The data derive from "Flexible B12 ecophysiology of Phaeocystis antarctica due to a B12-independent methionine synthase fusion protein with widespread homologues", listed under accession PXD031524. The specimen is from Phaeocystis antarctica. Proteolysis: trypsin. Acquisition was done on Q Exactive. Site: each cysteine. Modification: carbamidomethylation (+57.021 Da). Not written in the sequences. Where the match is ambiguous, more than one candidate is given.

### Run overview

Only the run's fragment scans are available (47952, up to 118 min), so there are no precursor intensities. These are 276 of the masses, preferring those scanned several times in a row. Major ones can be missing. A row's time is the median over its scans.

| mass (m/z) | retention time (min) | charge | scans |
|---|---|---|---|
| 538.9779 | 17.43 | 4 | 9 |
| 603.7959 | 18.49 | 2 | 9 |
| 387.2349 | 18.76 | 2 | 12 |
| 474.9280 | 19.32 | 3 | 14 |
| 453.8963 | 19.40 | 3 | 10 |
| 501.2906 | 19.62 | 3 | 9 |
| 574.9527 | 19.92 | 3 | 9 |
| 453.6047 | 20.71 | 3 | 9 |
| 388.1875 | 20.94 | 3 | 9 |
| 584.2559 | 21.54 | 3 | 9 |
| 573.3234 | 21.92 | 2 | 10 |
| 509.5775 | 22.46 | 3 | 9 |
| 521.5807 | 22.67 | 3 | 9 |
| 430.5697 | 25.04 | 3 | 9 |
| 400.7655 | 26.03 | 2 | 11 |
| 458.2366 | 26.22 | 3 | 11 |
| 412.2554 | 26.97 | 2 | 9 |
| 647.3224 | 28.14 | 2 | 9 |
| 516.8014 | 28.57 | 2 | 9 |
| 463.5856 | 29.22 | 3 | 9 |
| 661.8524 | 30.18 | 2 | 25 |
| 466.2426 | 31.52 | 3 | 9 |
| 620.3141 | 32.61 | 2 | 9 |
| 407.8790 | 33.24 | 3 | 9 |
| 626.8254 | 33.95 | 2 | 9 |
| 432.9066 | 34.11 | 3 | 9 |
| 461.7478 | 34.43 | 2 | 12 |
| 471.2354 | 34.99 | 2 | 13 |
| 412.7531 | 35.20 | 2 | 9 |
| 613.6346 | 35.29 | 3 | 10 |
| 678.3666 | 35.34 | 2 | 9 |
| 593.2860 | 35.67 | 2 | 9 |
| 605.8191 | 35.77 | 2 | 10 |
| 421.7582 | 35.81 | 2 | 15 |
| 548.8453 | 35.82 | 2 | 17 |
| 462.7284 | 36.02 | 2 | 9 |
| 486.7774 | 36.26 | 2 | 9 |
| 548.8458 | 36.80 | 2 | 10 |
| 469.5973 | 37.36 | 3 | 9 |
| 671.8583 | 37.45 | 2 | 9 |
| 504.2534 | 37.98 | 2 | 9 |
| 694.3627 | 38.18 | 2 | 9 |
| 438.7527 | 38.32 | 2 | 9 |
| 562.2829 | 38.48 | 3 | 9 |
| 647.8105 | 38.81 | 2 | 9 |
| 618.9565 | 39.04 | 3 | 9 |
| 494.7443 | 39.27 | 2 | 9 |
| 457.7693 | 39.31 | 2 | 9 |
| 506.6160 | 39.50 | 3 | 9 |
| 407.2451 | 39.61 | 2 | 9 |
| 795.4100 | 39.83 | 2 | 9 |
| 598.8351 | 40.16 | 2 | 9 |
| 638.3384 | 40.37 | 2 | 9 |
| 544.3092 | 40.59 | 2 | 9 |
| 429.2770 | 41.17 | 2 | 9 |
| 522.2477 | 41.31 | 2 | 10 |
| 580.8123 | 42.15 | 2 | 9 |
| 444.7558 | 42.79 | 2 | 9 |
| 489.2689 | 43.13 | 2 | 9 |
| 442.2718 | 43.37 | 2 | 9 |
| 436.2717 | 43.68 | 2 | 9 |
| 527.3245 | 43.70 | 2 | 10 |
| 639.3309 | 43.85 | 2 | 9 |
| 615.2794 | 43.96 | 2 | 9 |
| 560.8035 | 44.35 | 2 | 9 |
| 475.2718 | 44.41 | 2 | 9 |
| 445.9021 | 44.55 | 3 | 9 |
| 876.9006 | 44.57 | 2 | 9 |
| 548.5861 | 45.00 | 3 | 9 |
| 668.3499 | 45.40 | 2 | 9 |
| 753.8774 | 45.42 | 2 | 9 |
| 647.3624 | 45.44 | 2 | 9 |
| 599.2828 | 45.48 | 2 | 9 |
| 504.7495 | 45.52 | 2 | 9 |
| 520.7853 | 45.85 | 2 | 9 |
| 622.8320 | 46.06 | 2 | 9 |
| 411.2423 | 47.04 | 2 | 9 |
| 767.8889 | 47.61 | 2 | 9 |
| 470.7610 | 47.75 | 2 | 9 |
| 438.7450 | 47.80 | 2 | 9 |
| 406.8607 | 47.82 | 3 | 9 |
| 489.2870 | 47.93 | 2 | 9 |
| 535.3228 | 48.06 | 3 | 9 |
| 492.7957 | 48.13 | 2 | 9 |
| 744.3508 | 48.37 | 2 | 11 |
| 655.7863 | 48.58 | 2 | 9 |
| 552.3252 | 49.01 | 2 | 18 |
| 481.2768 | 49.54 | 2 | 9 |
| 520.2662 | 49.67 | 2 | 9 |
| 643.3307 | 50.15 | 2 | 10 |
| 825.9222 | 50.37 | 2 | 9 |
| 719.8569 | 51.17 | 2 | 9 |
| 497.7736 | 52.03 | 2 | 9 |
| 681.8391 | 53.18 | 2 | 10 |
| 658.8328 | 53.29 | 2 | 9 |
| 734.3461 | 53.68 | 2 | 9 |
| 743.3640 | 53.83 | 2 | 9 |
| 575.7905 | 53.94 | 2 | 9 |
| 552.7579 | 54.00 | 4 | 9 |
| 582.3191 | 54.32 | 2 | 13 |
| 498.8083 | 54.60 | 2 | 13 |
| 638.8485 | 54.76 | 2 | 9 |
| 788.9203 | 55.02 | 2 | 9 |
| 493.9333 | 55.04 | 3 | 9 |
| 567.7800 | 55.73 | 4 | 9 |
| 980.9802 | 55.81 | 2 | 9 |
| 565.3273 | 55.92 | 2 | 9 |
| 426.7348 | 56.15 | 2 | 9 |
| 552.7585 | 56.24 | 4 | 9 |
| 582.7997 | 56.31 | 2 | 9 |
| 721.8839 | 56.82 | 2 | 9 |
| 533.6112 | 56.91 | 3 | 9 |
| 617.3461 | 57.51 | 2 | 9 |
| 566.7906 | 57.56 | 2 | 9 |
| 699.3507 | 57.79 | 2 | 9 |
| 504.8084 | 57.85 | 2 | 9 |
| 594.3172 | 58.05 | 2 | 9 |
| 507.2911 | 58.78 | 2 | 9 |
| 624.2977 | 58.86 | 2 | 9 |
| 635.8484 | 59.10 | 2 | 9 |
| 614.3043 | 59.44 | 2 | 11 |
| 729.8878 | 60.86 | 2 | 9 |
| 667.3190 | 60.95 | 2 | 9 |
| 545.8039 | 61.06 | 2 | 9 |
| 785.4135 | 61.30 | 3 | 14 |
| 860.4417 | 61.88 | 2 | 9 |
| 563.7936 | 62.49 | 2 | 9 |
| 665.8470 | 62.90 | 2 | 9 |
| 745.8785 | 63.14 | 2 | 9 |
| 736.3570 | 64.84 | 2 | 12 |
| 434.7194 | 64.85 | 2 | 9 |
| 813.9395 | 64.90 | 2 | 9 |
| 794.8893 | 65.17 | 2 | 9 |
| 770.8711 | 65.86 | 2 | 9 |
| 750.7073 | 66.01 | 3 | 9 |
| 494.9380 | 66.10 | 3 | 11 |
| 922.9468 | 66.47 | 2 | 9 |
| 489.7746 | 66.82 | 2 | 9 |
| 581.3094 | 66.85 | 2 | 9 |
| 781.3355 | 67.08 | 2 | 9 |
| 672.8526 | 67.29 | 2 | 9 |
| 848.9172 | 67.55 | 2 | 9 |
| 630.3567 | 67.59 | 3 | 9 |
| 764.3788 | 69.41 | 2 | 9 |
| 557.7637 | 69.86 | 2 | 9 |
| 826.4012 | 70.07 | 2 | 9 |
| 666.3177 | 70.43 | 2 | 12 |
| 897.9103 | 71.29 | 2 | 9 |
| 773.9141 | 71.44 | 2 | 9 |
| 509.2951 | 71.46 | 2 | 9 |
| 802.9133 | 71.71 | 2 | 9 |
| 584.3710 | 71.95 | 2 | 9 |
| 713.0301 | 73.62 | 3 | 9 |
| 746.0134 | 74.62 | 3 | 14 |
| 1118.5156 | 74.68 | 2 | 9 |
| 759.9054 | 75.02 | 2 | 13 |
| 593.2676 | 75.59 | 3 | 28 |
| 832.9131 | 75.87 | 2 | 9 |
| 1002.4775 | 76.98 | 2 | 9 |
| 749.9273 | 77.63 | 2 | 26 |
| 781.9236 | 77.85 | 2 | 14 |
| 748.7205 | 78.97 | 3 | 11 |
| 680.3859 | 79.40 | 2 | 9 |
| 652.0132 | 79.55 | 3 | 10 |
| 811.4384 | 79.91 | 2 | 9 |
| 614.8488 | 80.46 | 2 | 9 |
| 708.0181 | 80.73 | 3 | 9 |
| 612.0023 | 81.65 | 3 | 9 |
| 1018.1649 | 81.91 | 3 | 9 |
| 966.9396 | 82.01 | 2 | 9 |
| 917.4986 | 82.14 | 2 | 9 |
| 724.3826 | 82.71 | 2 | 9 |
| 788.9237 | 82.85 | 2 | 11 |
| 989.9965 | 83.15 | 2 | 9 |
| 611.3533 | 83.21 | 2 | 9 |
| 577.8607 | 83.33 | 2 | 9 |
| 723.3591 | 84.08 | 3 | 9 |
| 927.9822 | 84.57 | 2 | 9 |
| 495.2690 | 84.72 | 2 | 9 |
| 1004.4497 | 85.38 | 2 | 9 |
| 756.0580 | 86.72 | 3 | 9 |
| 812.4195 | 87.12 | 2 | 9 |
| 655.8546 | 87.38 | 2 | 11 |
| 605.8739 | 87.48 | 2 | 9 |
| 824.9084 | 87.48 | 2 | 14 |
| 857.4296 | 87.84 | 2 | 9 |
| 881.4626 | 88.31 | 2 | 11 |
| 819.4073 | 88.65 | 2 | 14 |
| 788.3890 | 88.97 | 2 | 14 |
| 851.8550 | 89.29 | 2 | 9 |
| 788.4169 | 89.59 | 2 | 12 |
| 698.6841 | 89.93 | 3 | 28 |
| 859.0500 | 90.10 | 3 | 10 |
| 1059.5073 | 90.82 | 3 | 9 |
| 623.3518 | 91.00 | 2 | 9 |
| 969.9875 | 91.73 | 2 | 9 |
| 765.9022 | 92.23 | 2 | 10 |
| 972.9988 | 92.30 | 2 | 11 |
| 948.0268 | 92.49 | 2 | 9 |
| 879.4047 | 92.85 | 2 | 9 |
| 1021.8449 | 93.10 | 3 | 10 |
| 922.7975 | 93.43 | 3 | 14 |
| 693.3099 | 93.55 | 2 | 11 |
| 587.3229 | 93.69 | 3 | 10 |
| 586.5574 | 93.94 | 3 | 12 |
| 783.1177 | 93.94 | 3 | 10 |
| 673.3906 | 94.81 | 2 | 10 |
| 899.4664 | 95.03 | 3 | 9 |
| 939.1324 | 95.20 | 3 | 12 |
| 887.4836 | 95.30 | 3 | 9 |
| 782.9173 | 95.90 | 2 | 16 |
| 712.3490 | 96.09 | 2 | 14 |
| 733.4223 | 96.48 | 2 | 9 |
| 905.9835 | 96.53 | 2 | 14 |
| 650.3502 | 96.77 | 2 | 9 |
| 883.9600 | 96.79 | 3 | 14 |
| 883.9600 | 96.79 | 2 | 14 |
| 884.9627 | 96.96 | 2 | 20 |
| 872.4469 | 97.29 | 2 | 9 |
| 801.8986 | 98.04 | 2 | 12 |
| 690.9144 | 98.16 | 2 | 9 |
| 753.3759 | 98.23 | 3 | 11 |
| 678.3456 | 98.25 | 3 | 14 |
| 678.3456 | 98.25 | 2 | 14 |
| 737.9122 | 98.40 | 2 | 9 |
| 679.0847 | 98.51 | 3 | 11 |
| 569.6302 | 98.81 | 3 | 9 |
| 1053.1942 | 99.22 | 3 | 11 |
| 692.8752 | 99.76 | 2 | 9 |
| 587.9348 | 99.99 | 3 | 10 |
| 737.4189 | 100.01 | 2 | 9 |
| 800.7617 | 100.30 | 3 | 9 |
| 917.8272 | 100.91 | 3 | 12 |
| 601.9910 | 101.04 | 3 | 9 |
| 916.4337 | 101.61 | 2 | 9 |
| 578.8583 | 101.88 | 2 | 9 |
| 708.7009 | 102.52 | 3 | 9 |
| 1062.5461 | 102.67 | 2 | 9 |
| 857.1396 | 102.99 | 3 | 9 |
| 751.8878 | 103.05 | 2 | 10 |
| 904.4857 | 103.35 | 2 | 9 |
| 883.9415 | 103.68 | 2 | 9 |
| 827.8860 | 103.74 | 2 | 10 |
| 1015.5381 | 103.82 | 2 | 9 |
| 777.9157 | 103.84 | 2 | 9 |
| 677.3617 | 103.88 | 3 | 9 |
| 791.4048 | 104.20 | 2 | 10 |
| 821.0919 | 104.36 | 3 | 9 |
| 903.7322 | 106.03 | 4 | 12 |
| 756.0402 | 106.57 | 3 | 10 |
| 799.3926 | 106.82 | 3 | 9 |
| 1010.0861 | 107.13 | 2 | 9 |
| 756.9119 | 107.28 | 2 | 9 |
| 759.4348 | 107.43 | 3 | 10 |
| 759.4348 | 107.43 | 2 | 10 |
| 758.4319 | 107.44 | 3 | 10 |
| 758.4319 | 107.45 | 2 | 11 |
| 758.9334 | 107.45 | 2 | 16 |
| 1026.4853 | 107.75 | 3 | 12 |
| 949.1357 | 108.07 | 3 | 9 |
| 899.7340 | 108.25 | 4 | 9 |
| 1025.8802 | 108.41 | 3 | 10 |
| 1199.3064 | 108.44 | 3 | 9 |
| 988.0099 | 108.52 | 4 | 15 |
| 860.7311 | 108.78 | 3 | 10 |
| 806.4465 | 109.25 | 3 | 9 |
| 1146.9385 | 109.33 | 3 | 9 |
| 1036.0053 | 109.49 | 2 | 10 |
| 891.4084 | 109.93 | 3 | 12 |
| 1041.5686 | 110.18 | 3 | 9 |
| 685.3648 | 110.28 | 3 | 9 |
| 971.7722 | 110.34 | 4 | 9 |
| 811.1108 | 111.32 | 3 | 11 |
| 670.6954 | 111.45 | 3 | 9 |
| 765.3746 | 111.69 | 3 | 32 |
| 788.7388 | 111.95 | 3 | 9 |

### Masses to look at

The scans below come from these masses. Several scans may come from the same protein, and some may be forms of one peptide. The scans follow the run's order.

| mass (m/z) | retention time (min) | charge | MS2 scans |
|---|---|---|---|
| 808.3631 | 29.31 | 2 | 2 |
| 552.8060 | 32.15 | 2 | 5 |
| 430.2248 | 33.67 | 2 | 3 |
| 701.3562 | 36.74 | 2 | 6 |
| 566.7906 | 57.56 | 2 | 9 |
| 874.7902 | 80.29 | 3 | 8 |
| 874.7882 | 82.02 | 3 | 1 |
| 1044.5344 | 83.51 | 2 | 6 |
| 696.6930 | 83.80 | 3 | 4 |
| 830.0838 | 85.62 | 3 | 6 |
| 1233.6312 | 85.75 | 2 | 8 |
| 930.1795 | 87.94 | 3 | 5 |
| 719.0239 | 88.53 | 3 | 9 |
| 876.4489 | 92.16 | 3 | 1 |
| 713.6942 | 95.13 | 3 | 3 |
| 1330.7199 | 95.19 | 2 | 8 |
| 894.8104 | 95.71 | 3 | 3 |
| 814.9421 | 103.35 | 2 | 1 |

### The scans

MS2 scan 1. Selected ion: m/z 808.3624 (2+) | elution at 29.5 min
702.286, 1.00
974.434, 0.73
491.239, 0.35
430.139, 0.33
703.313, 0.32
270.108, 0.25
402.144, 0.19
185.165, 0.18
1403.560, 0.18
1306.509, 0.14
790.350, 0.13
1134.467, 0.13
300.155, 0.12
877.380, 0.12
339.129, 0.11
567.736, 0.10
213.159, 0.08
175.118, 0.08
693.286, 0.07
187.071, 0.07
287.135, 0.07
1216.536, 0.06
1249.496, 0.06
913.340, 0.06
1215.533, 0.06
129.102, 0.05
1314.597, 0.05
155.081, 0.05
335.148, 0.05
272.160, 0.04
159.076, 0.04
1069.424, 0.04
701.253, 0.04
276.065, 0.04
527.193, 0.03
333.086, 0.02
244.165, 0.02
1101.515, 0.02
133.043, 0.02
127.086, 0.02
Candidate: IVPGDCPSSPDGVCR (almost certain, 99%)
Source protein: Uncharacterized protein (PANT1444_LOCUS3128, A0A7S0HBY4)
Matched peaks:
- 127.086: PG-CO internal
- 133.043: imm. C(cam)
- 155.081: PG internal
- 175.118: y1
- 185.165: a2
- 213.159: b2
- 270.108: PGD internal
- 276.065: DC internal
- 333.086: GDC internal
- 335.148: y2
- 430.139: PGDC internal
- 491.239: y4
- 527.193: PGDCP internal
- 567.736: y10++
- 693.286: y13-H2O++
- 702.286: y13++
- 703.313: y6
- 790.350: y7
- 877.380: y8
- 974.434: y9
- 1134.467: y10
- 1249.496: y11
- 1306.509: y12
- 1403.560: y13

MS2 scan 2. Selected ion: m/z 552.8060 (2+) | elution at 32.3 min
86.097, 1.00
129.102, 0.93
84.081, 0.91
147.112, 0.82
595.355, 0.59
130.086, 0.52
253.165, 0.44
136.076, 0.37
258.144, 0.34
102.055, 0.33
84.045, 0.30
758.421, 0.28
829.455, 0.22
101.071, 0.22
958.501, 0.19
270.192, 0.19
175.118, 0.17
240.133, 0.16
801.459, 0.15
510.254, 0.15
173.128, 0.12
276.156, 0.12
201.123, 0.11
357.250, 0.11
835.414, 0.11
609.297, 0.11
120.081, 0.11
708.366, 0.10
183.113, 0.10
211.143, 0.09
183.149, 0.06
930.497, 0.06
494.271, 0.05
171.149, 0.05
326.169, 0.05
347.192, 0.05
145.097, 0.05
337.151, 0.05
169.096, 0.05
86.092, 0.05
Candidate: LRPIDYAEK (almost certain, 99%)
Source protein: Ribosomal protein L2 C-terminal domain-containing protein (PANT1444_LOCUS7450, A0A7S0EFU0)
Matched peaks:
- 84.045: imm. E-H2O
- 84.081: imm. K-NH3
- 86.097: imm. L/I
- 102.055: imm. E
- 129.102: y1-H2O
- 130.086: y1-NH3
- 136.076: imm. Y
- 147.112: y1
- 183.149: PI-CO internal
- 211.143: PI internal
- 253.165: b2-NH3
- 258.144: y2-H2O
- 270.192: b2
- 276.156: y2
- 326.169: PID internal
- 347.192: y3
- 510.254: y4
- 595.355: b5
- 758.421: b6
- 801.459: a7
- 829.455: b7
- 835.414: y7
- 930.497: a8
- 958.501: b8

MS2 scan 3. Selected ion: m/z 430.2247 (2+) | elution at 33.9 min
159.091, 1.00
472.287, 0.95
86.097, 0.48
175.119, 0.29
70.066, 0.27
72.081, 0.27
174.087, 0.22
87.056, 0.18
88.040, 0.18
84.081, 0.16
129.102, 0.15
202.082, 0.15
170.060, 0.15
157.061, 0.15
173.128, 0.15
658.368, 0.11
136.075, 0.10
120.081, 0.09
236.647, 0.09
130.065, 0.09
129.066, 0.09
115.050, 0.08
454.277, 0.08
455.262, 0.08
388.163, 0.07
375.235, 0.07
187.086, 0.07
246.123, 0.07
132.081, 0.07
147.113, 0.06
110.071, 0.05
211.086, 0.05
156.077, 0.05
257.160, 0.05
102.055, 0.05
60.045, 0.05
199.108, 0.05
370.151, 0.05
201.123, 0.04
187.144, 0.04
Candidate: NSWPTVR (almost certain, 98%)
Source protein: Ribosomal protein L2 C-terminal domain-containing protein (PANT1444_LOCUS7450, A0A7S0EFU0)
Matched peaks:
- 60.045: imm. S
- 70.066: imm. P
- 72.081: imm. V
- 87.056: a1
- 159.091: imm. W
- 173.128: TV-CO internal
- 174.087: a2
- 175.119: y1
- 199.108: PT internal
- 201.123: TV internal
- 202.082: b2
- 236.647: y4++
- 257.160: y2-NH3
- 370.151: b3-H2O
- 375.235: y3
- 388.163: b3
- 454.277: y4-H2O
- 455.262: y4-NH3
- 472.287: y4
- 658.368: y5

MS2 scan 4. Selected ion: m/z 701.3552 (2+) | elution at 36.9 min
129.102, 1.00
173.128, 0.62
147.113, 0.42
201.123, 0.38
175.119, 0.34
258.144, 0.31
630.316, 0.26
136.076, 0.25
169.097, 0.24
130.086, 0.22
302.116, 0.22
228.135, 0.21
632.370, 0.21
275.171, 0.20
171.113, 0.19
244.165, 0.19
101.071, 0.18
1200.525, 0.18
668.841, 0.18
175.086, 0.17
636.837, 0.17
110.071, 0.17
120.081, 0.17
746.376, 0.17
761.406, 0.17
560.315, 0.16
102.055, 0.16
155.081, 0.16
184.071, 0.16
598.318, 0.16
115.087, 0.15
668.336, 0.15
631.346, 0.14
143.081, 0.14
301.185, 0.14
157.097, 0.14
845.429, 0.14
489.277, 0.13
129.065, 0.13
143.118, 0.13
Candidate: AAPGM[+15.9949]IEEGLAAQK (highly likely, 90%)
Source protein: Thioredoxin domain-containing protein (PANT1444_LOCUS1382, A0A7S0DY12)
Matched peaks:
- 101.071: imm. Q
- 102.055: imm. E
- 115.087: a2
- 129.102: y1-H2O
- 130.086: y1-NH3
- 143.081: b2
- 147.113: y1
- 258.144: y2-NH3
- 275.171: y2
- 302.116: PGM[+15.9949] internal
- 598.318: y12-CH4SO++
- 630.316: y12++
- 845.429: y8

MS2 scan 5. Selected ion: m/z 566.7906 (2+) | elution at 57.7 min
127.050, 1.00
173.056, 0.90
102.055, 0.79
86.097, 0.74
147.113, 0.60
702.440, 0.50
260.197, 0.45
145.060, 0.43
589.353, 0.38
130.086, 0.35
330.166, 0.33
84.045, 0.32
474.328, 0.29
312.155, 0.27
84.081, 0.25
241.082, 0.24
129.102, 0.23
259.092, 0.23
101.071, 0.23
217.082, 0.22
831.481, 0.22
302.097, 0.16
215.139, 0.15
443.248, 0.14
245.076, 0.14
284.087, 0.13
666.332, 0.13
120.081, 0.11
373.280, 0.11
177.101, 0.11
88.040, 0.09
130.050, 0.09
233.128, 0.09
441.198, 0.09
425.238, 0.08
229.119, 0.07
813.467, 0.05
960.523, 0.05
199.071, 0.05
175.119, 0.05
Candidate: GDEELDTLIK (almost certain, 99%)
Source protein: Histone H2A (PANT1444_LOCUS17236, A0A7S0F5Q6)
Matched peaks:
- 84.045: imm. E-H2O
- 84.081: imm. K-NH3
- 86.097: imm. L/I
- 88.040: imm. D
- 102.055: imm. E
- 129.102: y1-H2O
- 130.086: y1-NH3
- 145.060: a2
- 147.113: y1
- 173.056: b2
- 199.071: DT-H2O internal
- 215.139: TL internal
- 217.082: DT internal
- 229.119: LD internal
- 241.082: EE-H2O internal
- 245.076: DE internal
- 259.092: EE internal
- 260.197: y2
- 284.087: b3-H2O
- 302.097: b3
- 312.155: LDT-H2O internal
- 330.166: LDT internal
- 373.280: y3
- 443.248: LDTL internal
- 474.328: y4
- 589.353: y5
- 702.440: y6
- 813.467: y7-H2O
- 831.481: y7
- 960.523: y8

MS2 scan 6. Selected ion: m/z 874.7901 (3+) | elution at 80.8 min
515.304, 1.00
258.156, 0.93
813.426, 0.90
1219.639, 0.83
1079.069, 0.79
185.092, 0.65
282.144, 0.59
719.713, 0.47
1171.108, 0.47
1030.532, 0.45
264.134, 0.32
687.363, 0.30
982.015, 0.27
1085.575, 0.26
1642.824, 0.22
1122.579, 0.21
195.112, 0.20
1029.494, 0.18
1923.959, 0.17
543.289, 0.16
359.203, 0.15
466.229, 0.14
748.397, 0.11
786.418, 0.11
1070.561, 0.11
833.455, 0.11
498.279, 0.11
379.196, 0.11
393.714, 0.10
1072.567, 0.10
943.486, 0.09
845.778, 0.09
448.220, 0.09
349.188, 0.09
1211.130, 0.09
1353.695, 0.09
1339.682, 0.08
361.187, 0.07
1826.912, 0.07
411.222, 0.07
Candidate: SPPPSPPPAEGLPVVDAVEGVDPSRR (highly likely, 90%)
Source protein: Uncharacterized protein (PANT1444_LOCUS21155, A0A7S0I5I1)
Matched peaks:
- 185.092: b2
- 195.112: PP internal
- 258.156: y4++
- 264.134: b3-H2O
- 282.144: b3
- 361.187: b4-H2O
- 379.196: b4
- 393.714: y7++
- 411.222: PVVD internal
- 448.220: b5-H2O
- 466.229: b5
- 498.279: y4-NH3
- 515.304: y4
- 543.289: y10++
- 748.397: y14++
- 786.418: y7
- 813.426: y24+++
- 833.455: y16++
- 845.778: y25+++
- 982.015: y19++
- 1030.532: y20++
- 1070.561: y21-NH3++
- 1079.069: y21++
- 1085.575: y10
- 1122.579: y22++
- 1171.108: y23++
- 1211.130: y24-NH3++
- 1219.639: y24++

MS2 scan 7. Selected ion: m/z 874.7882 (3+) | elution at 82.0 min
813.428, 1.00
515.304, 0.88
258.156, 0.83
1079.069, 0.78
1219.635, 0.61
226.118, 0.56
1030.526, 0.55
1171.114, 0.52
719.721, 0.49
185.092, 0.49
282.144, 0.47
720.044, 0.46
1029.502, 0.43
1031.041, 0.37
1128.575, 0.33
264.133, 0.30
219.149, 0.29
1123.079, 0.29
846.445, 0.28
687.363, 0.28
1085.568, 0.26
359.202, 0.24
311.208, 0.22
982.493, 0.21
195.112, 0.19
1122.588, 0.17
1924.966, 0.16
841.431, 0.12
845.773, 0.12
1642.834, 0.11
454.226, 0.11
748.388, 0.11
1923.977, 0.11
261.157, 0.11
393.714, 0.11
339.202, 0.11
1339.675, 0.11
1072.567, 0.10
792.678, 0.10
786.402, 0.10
Same precursor as scan 6. Recurring here: that scan's y10, y14++, y21++, y22++, y23++, y24++, y24+++ and y25+++.
Candidate: SPPPSPPPAEGLPVVDAVEGVDPSRR (highly likely, 90%)
Source protein: Uncharacterized protein (PANT1444_LOCUS21155, A0A7S0I5I1)
Matched peaks:
- 185.092: b2
- 195.112: PP internal
- 258.156: y4++
- 264.133: b3-H2O
- 282.144: b3
- 393.714: y7++
- 515.304: y4
- 748.388: y14++
- 813.428: y24+++
- 845.773: y25+++
- 1079.069: y21++
- 1085.568: y10
- 1122.588: y22++
- 1171.114: y23++
- 1219.635: y24++

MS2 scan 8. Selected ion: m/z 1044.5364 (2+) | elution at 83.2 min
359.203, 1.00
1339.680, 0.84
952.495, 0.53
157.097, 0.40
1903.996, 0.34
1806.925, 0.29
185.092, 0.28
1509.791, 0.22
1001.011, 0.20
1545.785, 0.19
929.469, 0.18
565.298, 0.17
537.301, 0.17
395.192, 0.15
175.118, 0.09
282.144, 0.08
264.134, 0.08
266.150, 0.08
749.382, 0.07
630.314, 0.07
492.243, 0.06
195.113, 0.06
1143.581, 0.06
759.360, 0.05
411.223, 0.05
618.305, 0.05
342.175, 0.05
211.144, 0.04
Relative to scan 7, the neutral mass is about 534.28 Da lighter. Shared peaks include scan 7's b2 and b3. Shifted by that mass, divided by the ion's charge: that scan's y24++ to 952.495 (y19++ here).
Candidate: SPPPAEGLPVVDAVEGVDPSR (almost certain, 99%)
Source protein: Uncharacterized protein (PANT1444_LOCUS21155, A0A7S0I5I1)
Matched peaks:
- 157.097: a2
- 175.118: y1
- 185.092: b2
- 195.113: PP internal
- 211.144: LP internal
- 264.134: b3-H2O
- 266.150: PPA internal
- 282.144: b3
- 342.175: y3-NH3
- 359.203: y3
- 395.192: PPAE internal
- 411.223: PVVD internal
- 492.243: PPPAE internal
- 565.298: PPAEGL internal
- 630.314: y6
- 749.382: b8
- 759.360: y7
- 929.469: y9
- 952.495: y19++
- 1001.011: y20++
- 1143.581: y11
- 1339.680: y13
- 1509.791: y15
- 1806.925: y18
- 1903.996: y19

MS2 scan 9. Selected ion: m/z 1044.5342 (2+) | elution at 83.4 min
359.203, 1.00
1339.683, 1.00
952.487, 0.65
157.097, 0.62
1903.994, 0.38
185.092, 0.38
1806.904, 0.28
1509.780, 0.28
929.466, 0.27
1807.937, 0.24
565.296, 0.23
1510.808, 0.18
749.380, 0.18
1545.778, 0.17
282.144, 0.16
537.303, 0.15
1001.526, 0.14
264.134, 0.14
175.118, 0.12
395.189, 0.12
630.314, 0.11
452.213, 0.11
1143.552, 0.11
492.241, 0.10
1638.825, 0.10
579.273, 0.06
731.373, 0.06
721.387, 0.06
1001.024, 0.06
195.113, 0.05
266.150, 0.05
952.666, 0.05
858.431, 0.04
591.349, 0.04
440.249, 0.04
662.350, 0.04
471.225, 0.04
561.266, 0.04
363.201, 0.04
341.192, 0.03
Same precursor as scan 8 and at about the same time. Shared peaks include scan 8's y6, y9, y13, y15, y18, y19, y19++ and y20++.
Candidate: SPPPAEGLPVVDAVEGVDPSR (almost certain, 99%)
Source protein: Uncharacterized protein (PANT1444_LOCUS21155, A0A7S0I5I1)
Matched peaks:
- 157.097: a2
- 175.118: y1
- 185.092: b2
- 195.113: PP internal
- 264.134: b3-H2O
- 266.150: PPA internal
- 282.144: b3
- 341.192: y3-H2O
- 359.203: y3
- 363.201: PPPA internal
- 395.189: PPAE internal
- 452.213: PPAEG internal
- 492.241: PPPAE internal
- 561.266: b6-H2O
- 565.296: PPAEGL internal
- 579.273: b6
- 630.314: y6
- 721.387: a8
- 731.373: b8-H2O
- 749.380: b8
- 858.431: y8
- 929.466: y9
- 952.487: y19++
- 1001.024: y20++
- 1143.552: y11
- 1339.683: y13
- 1509.780: y15
- 1638.825: y16
- 1806.904: y18
- 1903.994: y19

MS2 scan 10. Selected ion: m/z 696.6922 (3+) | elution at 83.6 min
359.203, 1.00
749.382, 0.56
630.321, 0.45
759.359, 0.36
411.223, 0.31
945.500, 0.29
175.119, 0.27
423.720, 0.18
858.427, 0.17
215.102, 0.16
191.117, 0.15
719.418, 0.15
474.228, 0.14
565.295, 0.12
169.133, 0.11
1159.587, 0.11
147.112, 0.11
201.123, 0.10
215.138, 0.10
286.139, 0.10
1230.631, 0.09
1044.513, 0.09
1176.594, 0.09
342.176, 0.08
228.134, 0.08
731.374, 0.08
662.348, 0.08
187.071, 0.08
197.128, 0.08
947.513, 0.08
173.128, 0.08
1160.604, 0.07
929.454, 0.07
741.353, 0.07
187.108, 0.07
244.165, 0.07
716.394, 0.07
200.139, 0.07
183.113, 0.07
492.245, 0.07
Same neutral mass as scan 9, at another charge and at about the same time. Shared peaks include that scan's b8, y1, y3, y6, y8 and y9.
Candidate: SPPPAEGLPVVDAVEGVDPSR (almost certain, 99%)
Source protein: Uncharacterized protein (PANT1444_LOCUS21155, A0A7S0I5I1)
Matched peaks:
- 169.133: PV-CO internal
- 175.119: y1
- 187.071: EG internal
- 187.108: VD-CO internal
- 197.128: PV internal
- 215.102: VD internal
- 286.139: VDA internal
- 342.176: y3-NH3
- 359.203: y3
- 411.223: PVVD internal
- 474.228: y4
- 492.245: PPPAE internal
- 565.295: PPAEGL internal
- 630.321: y6
- 731.374: b8-H2O
- 741.353: y7-H2O
- 749.382: b8
- 759.359: y7
- 858.427: y8
- 929.454: y9
- 945.500: b10
- 1159.587: b12
- 1230.631: b13

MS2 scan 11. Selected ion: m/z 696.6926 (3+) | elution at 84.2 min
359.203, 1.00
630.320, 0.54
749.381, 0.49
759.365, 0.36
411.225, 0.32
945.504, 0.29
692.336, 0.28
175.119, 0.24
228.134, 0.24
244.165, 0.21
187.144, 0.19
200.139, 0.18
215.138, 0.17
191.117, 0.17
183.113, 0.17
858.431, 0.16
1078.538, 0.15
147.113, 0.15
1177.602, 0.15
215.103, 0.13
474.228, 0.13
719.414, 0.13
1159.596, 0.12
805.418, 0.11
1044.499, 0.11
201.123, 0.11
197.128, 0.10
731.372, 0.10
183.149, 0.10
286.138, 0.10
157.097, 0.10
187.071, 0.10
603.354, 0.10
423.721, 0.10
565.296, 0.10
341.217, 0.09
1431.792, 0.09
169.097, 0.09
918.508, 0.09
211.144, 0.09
The same precursor as scan 10. Recurring here: scan 10's b10, b12, y1, y3, y4, y6, y7 and y8.
Candidate: SPPPAEGLPVVDAVEGVDPSR (almost certain, 99%)
Source protein: Uncharacterized protein (PANT1444_LOCUS21155, A0A7S0I5I1)
Matched peaks:
- 157.097: a2
- 169.097: PA internal
- 175.119: y1
- 183.149: LP-CO internal
- 187.071: EG internal
- 197.128: PV internal
- 211.144: LP internal
- 215.103: VD internal
- 286.138: VDA internal
- 359.203: y3
- 411.225: PVVD internal
- 474.228: y4
- 565.296: PPAEGL internal
- 630.320: y6
- 731.372: b8-H2O
- 749.381: b8
- 759.365: y7
- 858.431: y8
- 945.504: b10
- 1044.499: y10
- 1159.596: b12

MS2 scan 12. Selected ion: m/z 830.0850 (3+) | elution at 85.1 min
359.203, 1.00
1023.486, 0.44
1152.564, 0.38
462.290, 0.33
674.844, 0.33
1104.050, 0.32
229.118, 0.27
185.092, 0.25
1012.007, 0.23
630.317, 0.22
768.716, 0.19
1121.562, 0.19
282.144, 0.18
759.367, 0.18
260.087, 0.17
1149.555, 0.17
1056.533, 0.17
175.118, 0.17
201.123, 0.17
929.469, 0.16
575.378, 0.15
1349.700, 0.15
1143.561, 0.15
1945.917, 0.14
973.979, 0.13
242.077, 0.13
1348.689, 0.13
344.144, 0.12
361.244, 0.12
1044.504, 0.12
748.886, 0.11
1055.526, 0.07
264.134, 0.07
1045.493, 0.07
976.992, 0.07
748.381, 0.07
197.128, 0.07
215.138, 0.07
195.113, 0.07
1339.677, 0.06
Compared with scan 7, this peptide measures about 134.11 Da lighter. Recurring here: that scan's b2 and b3. Moved by the same mass, divided by the ion's charge: that scan's y21++ to 1012.007 (y20++ here), y22++ to 1055.526 (y21++ here), y23++ to 1104.050 (y22++ here), y24++ to 1152.564 (y23++ here), y24+++ to 768.716 (y23+++ here).
Candidate: SPPPSPPPAEGLPVVDAVEGVDPSR, carrying a sodium ion in place of a proton (+21.982 Da) at an undetermined site (highly likely, 90%)
Source protein: Uncharacterized protein (PANT1444_LOCUS21155, A0A7S0I5I1)
Matched peaks:
- 175.118: y1
- 185.092: b2
- 195.113: PP internal
- 197.128: PV internal
- 201.123: VE-CO internal
- 229.118: VE internal
- 264.134: b3-H2O
- 282.144: b3
- 359.203: y3
- 630.317: y6
- 759.367: y7
- 768.716: y23+++
- 929.469: y9
- 1012.007: y20++
- 1044.504: y10
- 1055.526: y21++
- 1104.050: y22++
- 1121.562: a12
- 1143.561: y11
- 1149.555: b12
- 1152.564: y23++
- 1339.677: y13

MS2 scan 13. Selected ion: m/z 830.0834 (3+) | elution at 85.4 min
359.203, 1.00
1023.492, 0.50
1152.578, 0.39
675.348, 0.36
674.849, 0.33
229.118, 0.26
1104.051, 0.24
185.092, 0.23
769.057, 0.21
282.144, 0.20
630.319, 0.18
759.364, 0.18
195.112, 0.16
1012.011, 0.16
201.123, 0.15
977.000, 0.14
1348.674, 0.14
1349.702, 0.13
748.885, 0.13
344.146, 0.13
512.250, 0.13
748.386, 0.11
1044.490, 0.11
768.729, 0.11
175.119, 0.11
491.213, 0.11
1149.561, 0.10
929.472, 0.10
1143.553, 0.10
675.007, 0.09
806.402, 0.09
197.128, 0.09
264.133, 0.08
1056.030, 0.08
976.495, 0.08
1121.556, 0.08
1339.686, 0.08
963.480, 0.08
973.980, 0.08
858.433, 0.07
The same precursor as scan 12 and at about the same time. The peaks in common include scan 12's y7, y9, y10, y11, y13, y20++, y22++ and y23++.
Candidate: SPPPSPPPAEGLPVVDAVEGVDPSR with a sodium ion in place of a proton (+21.982 Da); the site is not settled (highly likely, 90%)
Source protein: Uncharacterized protein (PANT1444_LOCUS21155, A0A7S0I5I1)
Matched peaks:
- 175.119: y1
- 185.092: b2
- 195.112: PP internal
- 197.128: PV internal
- 201.123: VE-CO internal
- 229.118: VE internal
- 264.133: b3-H2O
- 282.144: b3
- 359.203: y3
- 630.319: y6
- 759.364: y7
- 858.433: y8
- 929.472: y9
- 963.480: y19++
- 1012.011: y20++
- 1044.490: y10
- 1104.051: y22++
- 1121.556: a12
- 1143.553: y11
- 1149.561: b12
- 1152.578: y23++
- 1339.686: y13

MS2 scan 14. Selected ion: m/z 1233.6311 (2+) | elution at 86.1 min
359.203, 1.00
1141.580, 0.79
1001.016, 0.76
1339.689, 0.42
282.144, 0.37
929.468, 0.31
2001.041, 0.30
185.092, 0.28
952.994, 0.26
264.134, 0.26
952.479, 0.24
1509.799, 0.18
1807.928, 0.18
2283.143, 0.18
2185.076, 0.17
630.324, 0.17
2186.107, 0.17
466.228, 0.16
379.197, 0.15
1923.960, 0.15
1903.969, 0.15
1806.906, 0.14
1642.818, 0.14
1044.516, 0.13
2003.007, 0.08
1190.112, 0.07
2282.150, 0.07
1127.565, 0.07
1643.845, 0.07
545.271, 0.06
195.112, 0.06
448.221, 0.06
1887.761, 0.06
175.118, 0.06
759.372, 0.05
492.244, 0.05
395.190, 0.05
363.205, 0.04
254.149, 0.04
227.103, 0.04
Relative to scan 13, this peptide measures about 21.98 Da lighter. Shared peaks include that scan's b2, b3, y1, y3, y6, y7, y9 and y13. Moved by the same mass, divided by the ion's charge: scan 13's b12 to 1127.565, y19++ to 952.479, y20++ to 1001.016, y23++ to 1141.580.
Candidate: SPPPSPPPAEGLPVVDAVEGVDPSR (almost certain, 99%)
Source protein: Uncharacterized protein (PANT1444_LOCUS21155, A0A7S0I5I1)
Matched peaks:
- 175.118: y1
- 185.092: b2
- 195.112: PP internal
- 254.149: a3
- 264.134: b3-H2O
- 282.144: b3
- 359.203: y3
- 363.205: PPPA internal
- 379.197: b4
- 395.190: PPAE internal
- 448.221: b5-H2O
- 466.228: b5
- 492.244: PPPAE internal
- 545.271: b6-H2O
- 630.324: y6
- 759.372: y7
- 929.468: y9
- 952.479: y19++
- 1001.016: y20++
- 1044.516: y10
- 1127.565: b12
- 1141.580: y23++
- 1190.112: y24++
- 1339.689: y13
- 1509.799: y15
- 1806.906: y18
- 1903.969: y19
- 2001.041: y20
- 2185.076: y22
- 2282.150: y23
- 2283.143: y23 isotope

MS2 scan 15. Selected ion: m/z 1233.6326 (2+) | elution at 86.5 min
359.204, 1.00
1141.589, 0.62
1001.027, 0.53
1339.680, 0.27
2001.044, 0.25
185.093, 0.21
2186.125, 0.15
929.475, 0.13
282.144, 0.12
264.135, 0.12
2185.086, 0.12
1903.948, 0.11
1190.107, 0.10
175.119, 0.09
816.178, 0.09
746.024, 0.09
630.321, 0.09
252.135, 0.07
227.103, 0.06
The same precursor as scan 14 and at about the same time. Recurring here: that scan's y9, y13, y19, y20, y20++, y22, y23++ and y24++.
Candidate: SPPPSPPPAEGLPVVDAVEGVDPSR (highly likely, 90%)
Source protein: Uncharacterized protein (PANT1444_LOCUS21155, A0A7S0I5I1)
Matched peaks:
- 175.119: y1
- 185.093: b2
- 264.135: b3-H2O
- 282.144: b3
- 359.204: y3
- 630.321: y6
- 929.475: y9
- 1001.027: y20++
- 1141.589: y23++
- 1190.107: y24++
- 1339.680: y13
- 1903.948: y19
- 2001.044: y20
- 2185.086: y22

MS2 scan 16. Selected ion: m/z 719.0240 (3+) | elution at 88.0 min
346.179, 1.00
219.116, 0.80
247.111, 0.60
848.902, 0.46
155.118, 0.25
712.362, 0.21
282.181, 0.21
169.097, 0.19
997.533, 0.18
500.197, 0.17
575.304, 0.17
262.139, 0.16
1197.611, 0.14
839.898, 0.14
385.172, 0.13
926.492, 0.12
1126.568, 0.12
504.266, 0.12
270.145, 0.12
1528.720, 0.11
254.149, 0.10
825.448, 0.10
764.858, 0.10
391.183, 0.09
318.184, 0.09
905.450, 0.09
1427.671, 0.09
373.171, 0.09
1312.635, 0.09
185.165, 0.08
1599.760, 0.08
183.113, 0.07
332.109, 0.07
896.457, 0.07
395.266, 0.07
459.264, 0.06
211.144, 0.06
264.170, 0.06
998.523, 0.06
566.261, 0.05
Candidate: M[+15.9949]VVLPATDDAEATLHALEDK (almost certain, 99%)
Source protein: Uncharacterized protein (PANT1444_LOCUS21155, A0A7S0I5I1)
Matched peaks:
- 169.097: PA internal
- 183.113: b2-CH4SO
- 211.144: LP internal
- 219.116: a2
- 247.111: b2
- 262.139: y2
- 270.145: PAT internal
- 282.181: b3-CH4SO
- 318.184: a3
- 332.109: TDD internal
- 346.179: b3
- 373.171: y3-H2O
- 385.172: PATD internal
- 391.183: y3
- 395.266: b4-CH4SO
- 459.264: b4
- 500.197: PATDD internal
- 504.266: y4
- 575.304: y5
- 712.362: y6
- 764.858: y14++
- 825.448: y7
- 839.898: y16-H2O++
- 848.902: y16++
- 905.450: y17++
- 926.492: y8
- 997.533: y9
- 1126.568: y10
- 1197.611: y11
- 1312.635: y12
- 1427.671: y13
- 1528.720: y14
- 1599.760: y15

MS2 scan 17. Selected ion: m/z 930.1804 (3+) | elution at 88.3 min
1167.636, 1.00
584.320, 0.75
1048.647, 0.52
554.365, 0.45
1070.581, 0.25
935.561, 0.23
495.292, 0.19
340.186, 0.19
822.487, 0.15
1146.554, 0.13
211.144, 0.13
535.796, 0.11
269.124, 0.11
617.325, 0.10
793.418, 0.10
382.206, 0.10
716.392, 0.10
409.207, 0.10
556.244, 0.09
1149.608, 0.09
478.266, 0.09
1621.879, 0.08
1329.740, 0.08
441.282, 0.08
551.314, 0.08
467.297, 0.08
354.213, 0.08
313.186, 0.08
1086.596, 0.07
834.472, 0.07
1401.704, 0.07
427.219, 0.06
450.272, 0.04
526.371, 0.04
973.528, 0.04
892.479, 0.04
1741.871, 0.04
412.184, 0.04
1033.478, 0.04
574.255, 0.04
Candidate: KAQLIPGNILPLESM[+15.9949]PPGTVVNQVEK (highly likely, 90%)
Source protein: Ribosomal protein L2 C-terminal domain-containing protein (PANT1444_LOCUS7450, A0A7S0EFU0)
Matched peaks:
- 211.144: IP internal
- 269.124: PGN internal
- 313.186: AQL internal
- 340.186: PLE internal
- 382.206: IPGN internal
- 427.219: PLES internal
- 441.282: b4
- 478.266: y9-H2O++
- 495.292: PGNIL internal
- 526.371: a5
- 535.796: y10++
- 551.314: PPGTVV internal
- 554.365: b5
- 574.255: PLESM[+15.9949] internal
- 584.320: y11++
- 617.325: y5
- 716.392: y6
- 822.487: b8
- 935.561: b9
- 973.528: y9
- 1048.647: b10
- 1070.581: y10
- 1086.596: b21++
- 1149.608: y11-H2O
- 1167.636: y11
- 1401.704: y13
- 1621.879: b15

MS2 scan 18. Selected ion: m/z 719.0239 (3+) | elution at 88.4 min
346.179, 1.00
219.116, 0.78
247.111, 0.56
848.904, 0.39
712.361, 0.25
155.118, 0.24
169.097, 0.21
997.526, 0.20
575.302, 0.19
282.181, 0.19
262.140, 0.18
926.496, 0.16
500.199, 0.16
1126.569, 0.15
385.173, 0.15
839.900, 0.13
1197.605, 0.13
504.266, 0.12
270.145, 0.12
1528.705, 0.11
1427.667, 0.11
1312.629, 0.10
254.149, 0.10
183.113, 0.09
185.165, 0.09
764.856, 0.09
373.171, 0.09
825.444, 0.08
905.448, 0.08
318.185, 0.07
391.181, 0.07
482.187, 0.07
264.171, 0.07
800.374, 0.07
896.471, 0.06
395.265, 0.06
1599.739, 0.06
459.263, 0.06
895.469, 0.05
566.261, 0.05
Same precursor as scan 16 and at about the same time. Recurring here: that scan's y11, y12, y13, y14, y14++, y15, y16++ and y17++.
Candidate: M[+15.9949]VVLPATDDAEATLHALEDK (almost certain, 99%)
Source protein: Uncharacterized protein (PANT1444_LOCUS21155, A0A7S0I5I1)
Matched peaks:
- 169.097: PA internal
- 183.113: b2-CH4SO
- 219.116: a2
- 247.111: b2
- 262.140: y2
- 270.145: PAT internal
- 282.181: b3-CH4SO
- 318.185: a3
- 346.179: b3
- 373.171: y3-H2O
- 385.173: PATD internal
- 391.181: y3
- 395.265: b4-CH4SO
- 459.263: b4
- 500.199: PATDD internal
- 504.266: y4
- 575.302: y5
- 712.361: y6
- 764.856: y14++
- 800.374: y15++
- 825.444: y7
- 839.900: y16-H2O++
- 848.904: y16++
- 905.448: y17++
- 926.496: y8
- 997.526: y9
- 1126.569: y10
- 1197.605: y11
- 1312.629: y12
- 1427.667: y13
- 1528.705: y14
- 1599.739: y15

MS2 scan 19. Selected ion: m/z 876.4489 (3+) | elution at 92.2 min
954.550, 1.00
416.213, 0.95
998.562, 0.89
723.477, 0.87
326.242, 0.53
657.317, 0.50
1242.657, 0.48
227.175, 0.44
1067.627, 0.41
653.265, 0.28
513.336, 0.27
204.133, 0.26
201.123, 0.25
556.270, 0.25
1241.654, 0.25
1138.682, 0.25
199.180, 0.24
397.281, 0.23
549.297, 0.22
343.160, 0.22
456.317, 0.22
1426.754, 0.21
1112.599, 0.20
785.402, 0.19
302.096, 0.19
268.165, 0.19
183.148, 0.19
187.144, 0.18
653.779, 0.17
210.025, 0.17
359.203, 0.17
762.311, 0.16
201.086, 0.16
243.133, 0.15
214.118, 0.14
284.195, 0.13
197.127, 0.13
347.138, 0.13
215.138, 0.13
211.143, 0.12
Candidate: AAAEGGVTPM[+15.9949]EQM[+15.9949]LAALGSSPLGPLVK (highly likely, 90%)
Source protein: Uncharacterized protein (PANT1444_LOCUS9167, A0A7S0HMH4)
Matched peaks:
- 214.118: b3
- 268.165: PLG internal
- 343.160: b4
- 456.317: y4
- 513.336: y5
- 556.270: b7
- 657.317: b8
- 723.477: y7
- 762.311: PM[+15.9949]EQM[+15.9949]L internal
- 954.550: y10
- 1067.627: y11
- 1138.682: y12

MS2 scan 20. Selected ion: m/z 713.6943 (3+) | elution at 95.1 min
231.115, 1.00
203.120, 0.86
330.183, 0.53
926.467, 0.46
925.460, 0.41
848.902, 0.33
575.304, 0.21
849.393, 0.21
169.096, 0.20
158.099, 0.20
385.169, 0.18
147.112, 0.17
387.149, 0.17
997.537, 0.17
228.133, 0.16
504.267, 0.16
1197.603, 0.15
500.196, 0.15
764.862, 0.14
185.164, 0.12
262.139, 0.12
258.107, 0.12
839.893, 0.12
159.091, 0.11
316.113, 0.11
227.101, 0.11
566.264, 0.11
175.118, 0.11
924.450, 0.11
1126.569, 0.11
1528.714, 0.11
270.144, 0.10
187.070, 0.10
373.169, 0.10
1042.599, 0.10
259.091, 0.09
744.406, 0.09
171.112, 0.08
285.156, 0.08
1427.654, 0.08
Compared with scan 18, this peptide measures about 15.99 Da lighter. Shared peaks include scan 18's y5, y9, y10, y11, y13, y14, y14++ and y16++. Moved by the same mass: scan 18's b2 to 231.115, b3 to 330.183.
Candidate: MVVLPATDDAEATLHALEDK (almost certain, 99%)
Source protein: Uncharacterized protein (PANT1444_LOCUS21155, A0A7S0I5I1)
Matched peaks:
- 147.112: y1
- 169.096: PA internal
- 187.070: DA internal
- 203.120: a2
- 231.115: b2
- 262.139: y2
- 270.144: PAT internal
- 316.113: DAE internal
- 330.183: b3
- 373.169: y3-H2O
- 385.169: PATD internal
- 387.149: DAEA internal
- 500.196: PATDD internal
- 504.267: y4
- 575.304: y5
- 764.862: y14++
- 839.893: y16-H2O++
- 848.902: y16++
- 924.450: b9-H2O
- 997.537: y9
- 1126.569: y10
- 1197.603: y11
- 1427.654: y13
- 1528.714: y14

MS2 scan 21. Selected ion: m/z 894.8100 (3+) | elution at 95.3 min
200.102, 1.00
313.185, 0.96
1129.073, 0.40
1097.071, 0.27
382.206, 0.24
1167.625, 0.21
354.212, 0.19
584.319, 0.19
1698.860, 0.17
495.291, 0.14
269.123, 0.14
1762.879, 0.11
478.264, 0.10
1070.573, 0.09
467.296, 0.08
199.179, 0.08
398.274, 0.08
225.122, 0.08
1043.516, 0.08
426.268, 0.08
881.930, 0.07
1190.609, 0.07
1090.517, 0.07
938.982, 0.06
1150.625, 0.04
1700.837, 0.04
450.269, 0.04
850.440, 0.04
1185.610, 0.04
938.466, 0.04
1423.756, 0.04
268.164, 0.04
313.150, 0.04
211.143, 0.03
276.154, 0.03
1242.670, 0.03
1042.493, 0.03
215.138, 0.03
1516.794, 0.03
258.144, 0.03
Candidate: AQLIPGNILPLESM[+15.9949]PPGTVVNQVEK plus a sodium ion in place of a proton (+21.982 Da), site not determined (about even, 40%); alternatively other (about even, 60%)
Source protein: Ribosomal protein L2 C-terminal domain-containing protein (PANT1444_LOCUS7450, A0A7S0EFU0), if the peptide is right
Matched peaks:
- 200.102: b2
- 211.143: IP internal
- 258.144: y2-H2O
- 268.164: IPG internal
- 269.123: PGN internal
- 276.154: y2
- 313.185: b3
- 382.206: IPGN internal
- 398.274: a4
- 426.268: b4
- 478.264: y9-H2O++
- 495.291: PGNIL internal
- 584.319: y11++
- 881.930: y16++
- 938.466: y17++
- 1043.516: y19-NH3++
- 1070.573: y10
- 1097.071: y21-CH4SO++
- 1129.073: y21++
- 1167.625: y11
- 1185.610: y22++
- 1698.860: y16-CH4SO

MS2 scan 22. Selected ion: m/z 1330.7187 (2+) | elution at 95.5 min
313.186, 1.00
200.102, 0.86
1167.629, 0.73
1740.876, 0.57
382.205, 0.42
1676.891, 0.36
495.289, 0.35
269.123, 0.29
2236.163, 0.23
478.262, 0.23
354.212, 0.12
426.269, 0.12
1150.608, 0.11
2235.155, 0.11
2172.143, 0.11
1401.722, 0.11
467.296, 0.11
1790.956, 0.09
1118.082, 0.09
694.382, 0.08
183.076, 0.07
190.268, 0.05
Relative to scan 17, the neutral mass is about 128.10 Da lighter. Recurring here: scan 17's y11. Shifted by that mass: that scan's b4 to 313.186 (b3 here), b5 to 426.269 (b4 here), b8 to 694.382 (b7 here).
Candidate: AQLIPGNILPLESM[+15.9949]PPGTVVNQVEK (highly likely, 90%)
Source protein: Ribosomal protein L2 C-terminal domain-containing protein (PANT1444_LOCUS7450, A0A7S0EFU0)
Matched peaks:
- 183.076: b2-NH3
- 200.102: b2
- 269.123: PGN internal
- 313.186: b3
- 382.205: IPGN internal
- 426.269: b4
- 495.289: PGNIL internal
- 694.382: b7
- 1118.082: y21++
- 1150.608: y11-NH3
- 1167.629: y11
- 1740.876: y16
- 2235.155: y21
- 2236.163: y21 isotope

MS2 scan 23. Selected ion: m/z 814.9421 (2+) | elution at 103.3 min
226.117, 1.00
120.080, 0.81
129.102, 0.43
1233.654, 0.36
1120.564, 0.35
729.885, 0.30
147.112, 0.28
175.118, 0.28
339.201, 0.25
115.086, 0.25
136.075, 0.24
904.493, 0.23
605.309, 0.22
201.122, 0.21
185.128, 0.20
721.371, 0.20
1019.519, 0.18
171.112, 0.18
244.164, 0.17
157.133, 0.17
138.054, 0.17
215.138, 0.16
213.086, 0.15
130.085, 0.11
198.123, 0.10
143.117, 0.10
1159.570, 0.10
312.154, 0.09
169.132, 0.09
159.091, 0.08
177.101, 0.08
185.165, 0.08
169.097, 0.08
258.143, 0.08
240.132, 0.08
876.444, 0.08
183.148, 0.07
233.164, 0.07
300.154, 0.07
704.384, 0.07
Candidate: GLPQLTDSLVSELEK (almost certain, 99%)
Source protein: Uncharacterized protein (PANT1444_LOCUS13276, A0A7S0HM88)
Matched peaks:
- 129.102: y1-H2O
- 130.085: y1-NH3
- 143.117: a2
- 147.112: y1
- 171.112: b2
- 258.143: y2-H2O
- 339.201: LPQ internal
- 605.309: y5
- 704.384: y6
- 721.371: y13-NH3++
- 729.885: y13++
- 904.493: y8
- 1019.519: y9
- 1120.564: y10
- 1233.654: y11

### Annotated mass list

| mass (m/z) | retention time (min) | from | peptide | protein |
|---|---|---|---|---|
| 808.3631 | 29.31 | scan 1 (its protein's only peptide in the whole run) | IVPGDCPSSPDGVCR | Uncharacterized protein (A0A7S0HBY4) (rests on one peptide) |
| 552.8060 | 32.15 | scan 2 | LRPIDYAEK | Ribosomal protein L2 C-terminal domain-containing protein (A0A7S0EFU0) |
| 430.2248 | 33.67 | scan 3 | NSWPTVR | Ribosomal protein L2 C-terminal domain-containing protein (A0A7S0EFU0) |
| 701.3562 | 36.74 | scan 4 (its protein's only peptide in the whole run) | AAPGM[+15.9949]IEEGLAAQK | Thioredoxin domain-containing protein (A0A7S0DY12) (rests on one peptide) |
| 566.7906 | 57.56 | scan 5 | GDEELDTLIK | Histone H2A (A0A7S0F5Q6) |
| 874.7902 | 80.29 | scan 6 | SPPPSPPPAEGLPVVDAVEGVDPSRR | Uncharacterized protein (A0A7S0I5I1) |
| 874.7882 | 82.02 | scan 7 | SPPPSPPPAEGLPVVDAVEGVDPSRR | Uncharacterized protein (A0A7S0I5I1) |
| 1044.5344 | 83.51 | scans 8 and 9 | SPPPAEGLPVVDAVEGVDPSR | Uncharacterized protein (A0A7S0I5I1) |
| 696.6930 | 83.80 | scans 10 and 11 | SPPPAEGLPVVDAVEGVDPSR | Uncharacterized protein (A0A7S0I5I1) |
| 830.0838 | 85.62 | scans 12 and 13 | SPPPSPPPAEGLPVVDAVEGVDPSR + a sodium ion in place of a proton (+21.982 Da) (site open) | Uncharacterized protein (A0A7S0I5I1) |
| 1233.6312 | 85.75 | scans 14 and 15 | SPPPSPPPAEGLPVVDAVEGVDPSR | Uncharacterized protein (A0A7S0I5I1) |
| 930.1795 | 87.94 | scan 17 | KAQLIPGNILPLESM[+15.9949]PPGTVVNQVEK | Ribosomal protein L2 C-terminal domain-containing protein (A0A7S0EFU0) |
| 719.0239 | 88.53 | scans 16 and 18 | M[+15.9949]VVLPATDDAEATLHALEDK | Uncharacterized protein (A0A7S0I5I1) |
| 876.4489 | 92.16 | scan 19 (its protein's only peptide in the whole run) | AAAEGGVTPM[+15.9949]EQM[+15.9949]LAALGSSPLGPLVK | Uncharacterized protein (A0A7S0HMH4) (rests on one peptide) |
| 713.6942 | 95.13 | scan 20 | MVVLPATDDAEATLHALEDK | Uncharacterized protein (A0A7S0I5I1) |
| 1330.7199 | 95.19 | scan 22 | AQLIPGNILPLESM[+15.9949]PPGTVVNQVEK | Ribosomal protein L2 C-terminal domain-containing protein (A0A7S0EFU0) |
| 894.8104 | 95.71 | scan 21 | AQLIPGNILPLESM[+15.9949]PPGTVVNQVEK and a sodium ion in place of a proton (+21.982 Da), position not fixed by the fragments (only a guess) | Ribosomal protein L2 C-terminal domain-containing protein (A0A7S0EFU0), if the peptide is right |
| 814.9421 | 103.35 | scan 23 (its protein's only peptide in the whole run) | GLPQLTDSLVSELEK | Uncharacterized protein (A0A7S0HM88) (rests on one peptide) |

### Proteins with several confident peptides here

- Scans 2, 3, 17 and 22: 4 peptides of Ribosomal protein L2 C-terminal domain-containing protein (PANT1444_LOCUS7450, A0A7S0EFU0). These scans cover residues 36-44, 100-125 and 201-207 of its 265 residues. Scan 21 may belong here too.
- Scans 6, 7, 8, 9, 10, 11, 12, 13, 14, 15, 16, 18 and 20: 4 peptides of Uncharacterized protein (PANT1444_LOCUS21155, A0A7S0I5I1). These scans cover residues 66-85 and 301-326 of its 504 residues.